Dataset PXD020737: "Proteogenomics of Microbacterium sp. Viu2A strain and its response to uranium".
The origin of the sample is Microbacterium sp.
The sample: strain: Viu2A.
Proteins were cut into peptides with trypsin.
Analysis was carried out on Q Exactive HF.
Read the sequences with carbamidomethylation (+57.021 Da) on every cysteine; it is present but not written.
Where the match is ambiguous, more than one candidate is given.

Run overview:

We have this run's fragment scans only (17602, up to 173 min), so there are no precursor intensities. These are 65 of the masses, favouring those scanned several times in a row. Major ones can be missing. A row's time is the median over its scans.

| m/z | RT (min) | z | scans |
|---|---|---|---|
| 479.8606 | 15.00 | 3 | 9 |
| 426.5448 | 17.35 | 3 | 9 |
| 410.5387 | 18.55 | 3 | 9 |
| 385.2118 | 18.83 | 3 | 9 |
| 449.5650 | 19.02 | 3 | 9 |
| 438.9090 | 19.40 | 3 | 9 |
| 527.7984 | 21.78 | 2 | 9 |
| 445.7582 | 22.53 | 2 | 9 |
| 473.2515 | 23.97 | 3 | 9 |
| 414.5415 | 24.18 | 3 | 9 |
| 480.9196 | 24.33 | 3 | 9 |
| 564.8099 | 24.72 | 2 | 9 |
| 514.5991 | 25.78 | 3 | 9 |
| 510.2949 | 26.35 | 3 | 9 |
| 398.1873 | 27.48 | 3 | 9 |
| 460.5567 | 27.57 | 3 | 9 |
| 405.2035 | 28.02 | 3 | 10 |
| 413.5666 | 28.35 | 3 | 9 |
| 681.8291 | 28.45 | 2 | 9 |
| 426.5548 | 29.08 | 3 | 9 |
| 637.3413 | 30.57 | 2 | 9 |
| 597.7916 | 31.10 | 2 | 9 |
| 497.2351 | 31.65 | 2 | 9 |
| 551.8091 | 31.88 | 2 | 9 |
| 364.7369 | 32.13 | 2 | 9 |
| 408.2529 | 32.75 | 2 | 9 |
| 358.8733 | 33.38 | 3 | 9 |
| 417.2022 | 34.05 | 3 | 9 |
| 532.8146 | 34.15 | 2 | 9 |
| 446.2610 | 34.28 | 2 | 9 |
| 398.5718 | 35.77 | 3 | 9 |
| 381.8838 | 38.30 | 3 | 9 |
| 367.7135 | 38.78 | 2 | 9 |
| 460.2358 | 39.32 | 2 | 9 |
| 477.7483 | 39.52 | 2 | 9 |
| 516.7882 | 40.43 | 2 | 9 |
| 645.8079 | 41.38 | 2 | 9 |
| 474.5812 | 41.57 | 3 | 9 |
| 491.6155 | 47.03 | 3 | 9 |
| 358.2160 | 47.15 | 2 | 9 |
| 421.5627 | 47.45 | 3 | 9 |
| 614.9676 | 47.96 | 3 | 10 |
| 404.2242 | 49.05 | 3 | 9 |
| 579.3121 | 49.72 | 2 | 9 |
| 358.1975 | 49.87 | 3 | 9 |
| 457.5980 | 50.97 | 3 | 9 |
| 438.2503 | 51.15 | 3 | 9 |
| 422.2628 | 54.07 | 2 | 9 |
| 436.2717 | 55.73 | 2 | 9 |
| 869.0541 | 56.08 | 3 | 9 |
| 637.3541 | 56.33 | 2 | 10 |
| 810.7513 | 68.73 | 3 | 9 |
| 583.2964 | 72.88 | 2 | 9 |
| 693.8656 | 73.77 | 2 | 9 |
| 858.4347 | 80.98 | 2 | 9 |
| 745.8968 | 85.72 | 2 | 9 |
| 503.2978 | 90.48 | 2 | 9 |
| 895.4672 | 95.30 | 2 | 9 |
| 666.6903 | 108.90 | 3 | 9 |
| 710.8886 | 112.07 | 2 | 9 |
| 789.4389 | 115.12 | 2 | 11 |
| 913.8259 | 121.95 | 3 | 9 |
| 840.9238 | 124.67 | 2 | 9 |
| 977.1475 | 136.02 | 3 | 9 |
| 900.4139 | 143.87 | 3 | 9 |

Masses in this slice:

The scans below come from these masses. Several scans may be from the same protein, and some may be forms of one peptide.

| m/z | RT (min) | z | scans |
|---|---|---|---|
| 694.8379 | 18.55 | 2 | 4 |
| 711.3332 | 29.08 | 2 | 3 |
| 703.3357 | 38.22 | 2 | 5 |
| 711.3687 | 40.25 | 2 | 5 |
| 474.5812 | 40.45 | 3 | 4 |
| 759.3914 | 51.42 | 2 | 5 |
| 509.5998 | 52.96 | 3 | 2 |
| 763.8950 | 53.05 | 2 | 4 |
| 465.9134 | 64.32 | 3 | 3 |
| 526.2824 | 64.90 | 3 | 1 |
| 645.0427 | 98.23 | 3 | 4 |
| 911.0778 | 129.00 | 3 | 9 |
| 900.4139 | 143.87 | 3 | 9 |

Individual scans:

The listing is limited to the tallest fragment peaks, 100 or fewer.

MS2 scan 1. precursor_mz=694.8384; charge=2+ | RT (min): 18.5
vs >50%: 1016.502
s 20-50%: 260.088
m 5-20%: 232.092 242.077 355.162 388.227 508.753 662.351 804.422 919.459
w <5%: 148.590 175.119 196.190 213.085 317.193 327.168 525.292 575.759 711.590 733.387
Peak labels: y1 175.119, y3 317.193, y4 388.227, y5 525.292, y6 662.351, y7 733.387, y8 804.422, y9 919.459, y10 1016.502, y10 2+ 508.753, b3 260.088, b3-H2O 242.077, b4-H2O 355.162, a3 232.092, int PD 213.085
Ranked matches: {"DGSIPDAAHHAAAR": "99%"}

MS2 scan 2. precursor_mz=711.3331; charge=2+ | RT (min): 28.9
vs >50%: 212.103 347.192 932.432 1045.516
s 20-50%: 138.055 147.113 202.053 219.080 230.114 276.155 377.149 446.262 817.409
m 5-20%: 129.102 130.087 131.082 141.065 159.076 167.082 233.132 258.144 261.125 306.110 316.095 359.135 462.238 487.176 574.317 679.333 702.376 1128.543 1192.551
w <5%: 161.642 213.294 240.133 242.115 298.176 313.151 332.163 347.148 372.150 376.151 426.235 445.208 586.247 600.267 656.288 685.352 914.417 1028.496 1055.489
Peak labels: y1 147.113, y2 276.155, y3 347.192, y4 446.262, y5 574.317, y6 702.376, y7 817.409, y8 932.432, y9 1045.516, y10 1192.551, b2 159.076, b3 230.114, b4 377.149, y1-H2O 129.102, y1-NH3 130.087, y2-H2O 258.144, y6-NH3 685.352, y8-H2O 914.417, y9-NH3 1028.496, b2-H2O 141.065, b3-H2O 212.103, b4-CH4SO 313.151, b4-H2O 359.135, b5-CH4SO 426.235, b7-CH4SO 656.288, a2 131.082, prec-CH4SO 2+ 679.333, int AM(+15.99) 219.080, int M(+15.99)L-CO 233.132, int M(+15.99)L 261.125, int SAM(+15.99) 306.110, int AM(+15.99)L 332.163, int DQQ 372.150, int M(+15.99)LD 376.151, int DDQQ 487.176
Ranked matches: {"ASAM(+15.99)LDDQQVAEK": "99%"}

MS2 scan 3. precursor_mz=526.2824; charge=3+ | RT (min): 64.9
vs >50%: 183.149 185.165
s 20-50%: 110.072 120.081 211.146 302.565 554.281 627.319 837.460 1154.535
Peak labels: y5 627.319, y7 837.460, y10 1154.535, a2 185.165, int IP-CO 183.149, int IP 211.146, immonium H 110.072
Ranked matches: {"VIPLSDDPIESVHR": "60%", "anything else": "40%"}

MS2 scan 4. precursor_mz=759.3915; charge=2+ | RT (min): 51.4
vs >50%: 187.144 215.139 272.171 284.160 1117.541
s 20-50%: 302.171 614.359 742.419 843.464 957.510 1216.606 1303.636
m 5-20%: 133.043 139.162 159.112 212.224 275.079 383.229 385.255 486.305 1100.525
Peak labels: y2 272.171, y3 385.255, y4 486.305, y6 614.359, y7 742.419, y8 843.464, y9 957.510, y10 1117.541, y11 1216.606, y12 1303.636, b2 215.139, b3 302.171, y10-NH3 1100.525, b3-H2O 284.160, b4-H2O 383.229, a2 187.144, int CN 275.079, immonium C(cam) 133.043
Ranked matches: {"TLSVCNTQGATIPR": "99%"}

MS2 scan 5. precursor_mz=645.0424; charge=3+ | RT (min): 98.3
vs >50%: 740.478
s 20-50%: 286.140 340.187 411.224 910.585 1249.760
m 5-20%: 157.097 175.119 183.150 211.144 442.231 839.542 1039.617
Peak labels: y1 175.119, y6 740.478, y7 839.542, y8 910.585, y9 1039.617, y11 1249.760, b3 286.140, b5 442.231, int GV 157.097, int LP-CO 183.150, int LP 211.144, int ELP 340.187, int PLEA 411.224
Ranked matches: {"GDLGVELPLEAVPIVQKR": "90%"}

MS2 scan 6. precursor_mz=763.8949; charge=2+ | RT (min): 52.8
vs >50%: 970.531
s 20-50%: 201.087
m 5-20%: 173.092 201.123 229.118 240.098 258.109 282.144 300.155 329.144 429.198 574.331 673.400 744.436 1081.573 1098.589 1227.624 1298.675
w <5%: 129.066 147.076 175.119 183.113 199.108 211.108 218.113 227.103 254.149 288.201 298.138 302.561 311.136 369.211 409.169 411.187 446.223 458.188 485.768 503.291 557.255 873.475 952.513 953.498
Peak labels: y1 175.119, y2 288.201, y4 503.291, y5 574.331, y6 673.400, y7 744.436, y8 873.475, y9 970.531, y9 2+ 485.768, y10 1098.589, y11 1227.624, y12 1298.675, b2 229.118, b3 300.155, b4 429.198, b5 557.255, y9-H2O 952.513, y9-NH3 953.498, y10-NH3 1081.573, b2-H2O 211.108, b3-H2O 282.144, b4-H2O 411.187, a2 201.123, int AE-CO 173.092, int PE-CO 199.108, int AE 201.087, int PE 227.103, int EQ-H2O 240.098, int EQ 258.109, int PEA 298.138, int AEQ-H2O 311.136, int AEQ 329.144
Ranked matches: {"EVAEQPEAVANTIR": "99%"}

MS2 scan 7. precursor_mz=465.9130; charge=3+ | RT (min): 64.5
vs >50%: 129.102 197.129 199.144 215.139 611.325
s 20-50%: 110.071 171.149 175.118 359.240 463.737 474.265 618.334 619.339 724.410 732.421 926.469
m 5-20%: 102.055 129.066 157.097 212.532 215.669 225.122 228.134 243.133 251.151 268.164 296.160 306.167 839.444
Peak labels: y1 175.118, y3 359.240, y4 474.265, y5 611.325, y5 2+ 306.167, y6 724.410, y8 926.469, y8 2+ 463.737, b2 243.133, b2-H2O 225.122, b3-H2O 296.160, a1 102.055, a2 215.139, int AG 129.066, int GV-CO 129.102, int GV 157.097, int AGV 228.134, int LH 251.151, immonium H 110.071
Ranked matches: {"ELAGVSDLHDLAR": "99%"}

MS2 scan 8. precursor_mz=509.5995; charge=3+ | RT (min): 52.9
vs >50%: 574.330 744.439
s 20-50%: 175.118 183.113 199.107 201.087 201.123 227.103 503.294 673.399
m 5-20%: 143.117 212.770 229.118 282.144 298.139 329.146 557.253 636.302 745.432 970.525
The same neutral mass as scan 6, in a different charge state and at about the same time. Recurring here: that scan's b2, b5, y1, y4, y5, y6, y7 and y9.
Peak labels: y1 175.118, y4 503.294, y5 574.330, y6 673.399, y7 744.439, y9 970.525, b2 229.118, b5 557.253, b3-H2O 282.144, b6-H2O 636.302, a2 201.123, int PE-CO 199.107, int AE 201.087, int PE 227.103, int PEA 298.139, int AEQ 329.146
Ranked matches: {"EVAEQPEAVANTIR": "99%"}

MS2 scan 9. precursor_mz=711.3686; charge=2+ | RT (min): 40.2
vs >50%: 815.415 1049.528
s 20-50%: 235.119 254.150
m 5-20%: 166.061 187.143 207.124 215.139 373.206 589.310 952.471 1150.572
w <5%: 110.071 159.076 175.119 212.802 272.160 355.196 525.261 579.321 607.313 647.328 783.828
Peak labels: y1 175.119, y5 647.328, y7 815.415, y8 952.471, y9 1049.528, y9 2+ 525.261, y10 1150.572, b2 159.076, b3 272.160, b4 373.206, b6 607.313, b3-H2O 254.150, b4-H2O 355.196, b6-H2O 589.310, a6 579.321, int TL-CO 187.143, int PH-CO 207.124, int TL 215.139, int PH 235.119, immonium H 110.071
Ranked matches: {"GTLTPHPASQWAR": "99%"}

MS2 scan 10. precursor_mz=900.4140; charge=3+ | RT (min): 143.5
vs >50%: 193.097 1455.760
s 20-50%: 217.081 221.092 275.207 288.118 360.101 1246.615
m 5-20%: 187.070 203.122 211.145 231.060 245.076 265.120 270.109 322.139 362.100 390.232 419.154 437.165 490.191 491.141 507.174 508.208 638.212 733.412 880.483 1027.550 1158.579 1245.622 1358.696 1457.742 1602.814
Peak labels: y2 275.207, y3 390.232, y6 733.412, y7 880.483, y8 1027.550, y9 1158.579, y10 1245.622, y11 1358.696, y12 1455.760, y13 1602.814, b2 221.092, b3 322.139, b4 437.165, b5 508.208, b4-H2O 419.154, b5-H2O 490.191, a2 193.097, int DA 187.070, int PL 211.145, int TD 217.081, int DD 231.060, int DE 245.076, int YT 265.120, int TDA-H2O 270.109, int TDA 288.118, int DDE 360.101, int MDD 362.100, int MDDE 491.141, int DDEF 507.174
Ranked matches: {"GYTDAVMDDEFPLSMFFETLDKK": "99%"}

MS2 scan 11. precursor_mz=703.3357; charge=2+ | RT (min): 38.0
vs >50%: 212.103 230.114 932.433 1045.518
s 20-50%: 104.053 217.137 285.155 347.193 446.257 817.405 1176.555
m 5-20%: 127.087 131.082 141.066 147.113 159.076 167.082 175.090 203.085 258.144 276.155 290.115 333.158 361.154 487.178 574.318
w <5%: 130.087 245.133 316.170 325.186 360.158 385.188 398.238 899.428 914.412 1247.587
Compared with scan 2, this peptide measures about 15.99 Da lighter. The peaks in common include scan 2's y1, y2, y3, y4, y5, y7, y8 and y9. Shifted by that mass: that scan's b4 to 361.154, y10 to 1176.555.
Peak labels: y1 147.113, y2 276.155, y3 347.193, y4 446.257, y5 574.318, y7 817.405, y8 932.433, y9 1045.518, y10 1176.555, y11 1247.587, b2 159.076, b3 230.114, b4 361.154, y1-NH3 130.087, y2-H2O 258.144, b2-H2O 141.066, b3-H2O 212.103, a2 131.082, a4 333.158, int AM-CO 175.090, int AM 203.085, int ML-CO 217.137, int ML 245.133, int SAM 290.115, int AML 316.170, int MLD 360.158, int DDQQ 487.178, immonium M 104.053
Ranked matches: {"ASAMLDDQQVAEK": "99%"}

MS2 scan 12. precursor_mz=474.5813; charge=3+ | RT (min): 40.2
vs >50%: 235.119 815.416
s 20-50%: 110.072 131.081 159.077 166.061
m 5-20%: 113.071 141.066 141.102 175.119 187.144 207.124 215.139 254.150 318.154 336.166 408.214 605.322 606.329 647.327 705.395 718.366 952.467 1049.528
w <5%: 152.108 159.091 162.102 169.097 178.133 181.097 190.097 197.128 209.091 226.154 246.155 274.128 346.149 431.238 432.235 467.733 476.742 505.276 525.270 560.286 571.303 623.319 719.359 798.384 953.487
Same neutral mass as scan 9, at another charge and at about the same time. Shared peaks include that scan's b2, y1, y5, y7, y8, y9 and y9 2+.
Peak labels: y1 175.119, y2 246.155, y3 432.235, y4 560.286, y5 647.327, y6 718.366, y7 815.416, y7 2+ 408.214, y8 952.467, y8 2+ 476.742, y9 1049.528, y9 2+ 525.270, b2 159.077, y7-NH3 798.384, y8-H2O 2+ 467.733, y11-H2O 2+ 623.319, b2-H2O 141.066, b3-H2O 254.150, a2 131.081, int PA-CO 141.102, int PA 169.097, int TL-CO 187.144, int TL-H2O 197.128, int PH-CO 207.124, int TL 215.139, int PH 235.119, int TPH-H2O 318.154, int TPH 336.166, immonium H 110.072, immonium W 159.091
Ranked matches: {"GTLTPHPASQWAR": "99%"}

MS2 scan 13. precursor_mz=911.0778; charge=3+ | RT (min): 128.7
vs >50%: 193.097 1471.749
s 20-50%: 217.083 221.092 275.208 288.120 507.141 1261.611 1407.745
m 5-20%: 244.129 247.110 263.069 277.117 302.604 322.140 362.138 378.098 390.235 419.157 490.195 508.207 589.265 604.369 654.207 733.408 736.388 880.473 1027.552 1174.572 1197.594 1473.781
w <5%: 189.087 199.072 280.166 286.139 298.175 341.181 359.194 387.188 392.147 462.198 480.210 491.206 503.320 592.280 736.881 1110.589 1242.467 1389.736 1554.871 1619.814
Relative to scan 10, the neutral mass is about 31.99 Da heavier. Shared peaks include that scan's b2, b3, b5, y2, y3, y6, y7 and y8.
Peak labels: y2 275.208, y3 390.235, y4 503.320, y5 604.369, y6 733.408, y7 880.473, y8 1027.552, y9 1174.572, y10 1261.611, y12 1471.749, y12 2+ 736.388, b2 221.092, b3 322.140, b5 508.207, y9-CH4SO 1110.589, y12-CH4SO 1407.745, b4-H2O 419.157, b5-H2O 490.195, b6-H2O 589.265, b11-H2O 1242.467, a2 193.097, a5 480.210, int TD-CO 189.087, int TD-H2O 199.072, int TD 217.083, int DK 244.129, int VM(+15.99) 247.110, int M(+15.99)D 263.069, int EF 277.117, int PLS-H2O 280.166, int DAV 286.139, int TDA 288.120, int PLS 298.175, int VM(+15.99)D 362.138, int M(+15.99)DD 378.098, int TDAV 387.188, int DEF 392.147, int M(+15.99)DDE 507.141, int PLSM(+15.99)F 592.280
Ranked matches: {"GYTDAVM(+15.99)DDEFPLSM(+15.99)FFETLDKK": "99%"}

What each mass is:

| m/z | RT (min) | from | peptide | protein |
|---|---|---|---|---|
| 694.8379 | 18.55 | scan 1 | DGSIPDAAHHAAAR | a variant or close relative of Uncharacterized protein (A0AAD3X4K1) |
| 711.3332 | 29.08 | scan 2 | ASAM(+15.99)LDDQQVAEK | Uncharacterized protein (A0AAD3X4K1) |
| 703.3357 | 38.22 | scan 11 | ASAMLDDQQVAEK | Uncharacterized protein (A0AAD3X4K1) |
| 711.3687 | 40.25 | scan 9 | GTLTPHPASQWAR | Uncharacterized protein (A0AAD3X4K1) |
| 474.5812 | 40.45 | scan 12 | GTLTPHPASQWAR | Uncharacterized protein (A0AAD3X4K1) |
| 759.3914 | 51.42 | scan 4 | TLSVCNTQGATIPR | glmS |
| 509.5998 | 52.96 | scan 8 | EVAEQPEAVANTIR | glmS |
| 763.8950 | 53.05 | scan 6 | EVAEQPEAVANTIR | glmS |
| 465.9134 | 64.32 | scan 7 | ELAGVSDLHDLAR | M18 family aminopeptidase (A0AAJ5VA27) |
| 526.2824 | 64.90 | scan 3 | VIPLSDDPIESVHR (uncertain) | argS, if the peptide is right |
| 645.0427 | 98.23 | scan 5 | GDLGVELPLEAVPIVQKR | pyk |
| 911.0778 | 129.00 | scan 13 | GYTDAVM(+15.99)DDEFPLSM(+15.99)FFETLDKK | Uncharacterized protein (A0AAD3X4K1) |
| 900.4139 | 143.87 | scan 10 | GYTDAVMDDEFPLSMFFETLDKK | Uncharacterized protein (A0AAD3X4K1) |

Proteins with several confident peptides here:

- Scans 1, 2, 9, 10, 11, 12 and 13: 4 peptides of Uncharacterized protein (F6W70_02645, A0AAD3X4K1, Microbacterium maritypicum) or of its close relatives.
- Scans 4, 6 and 8: 2 peptides of Glutamine--fructose-6-phosphate aminotransferase [isomerizing] (glmS, A0AAD3ZYG9, Microbacterium maritypicum). These scans cover residues 260-273 and 373-386 of its 615 residues.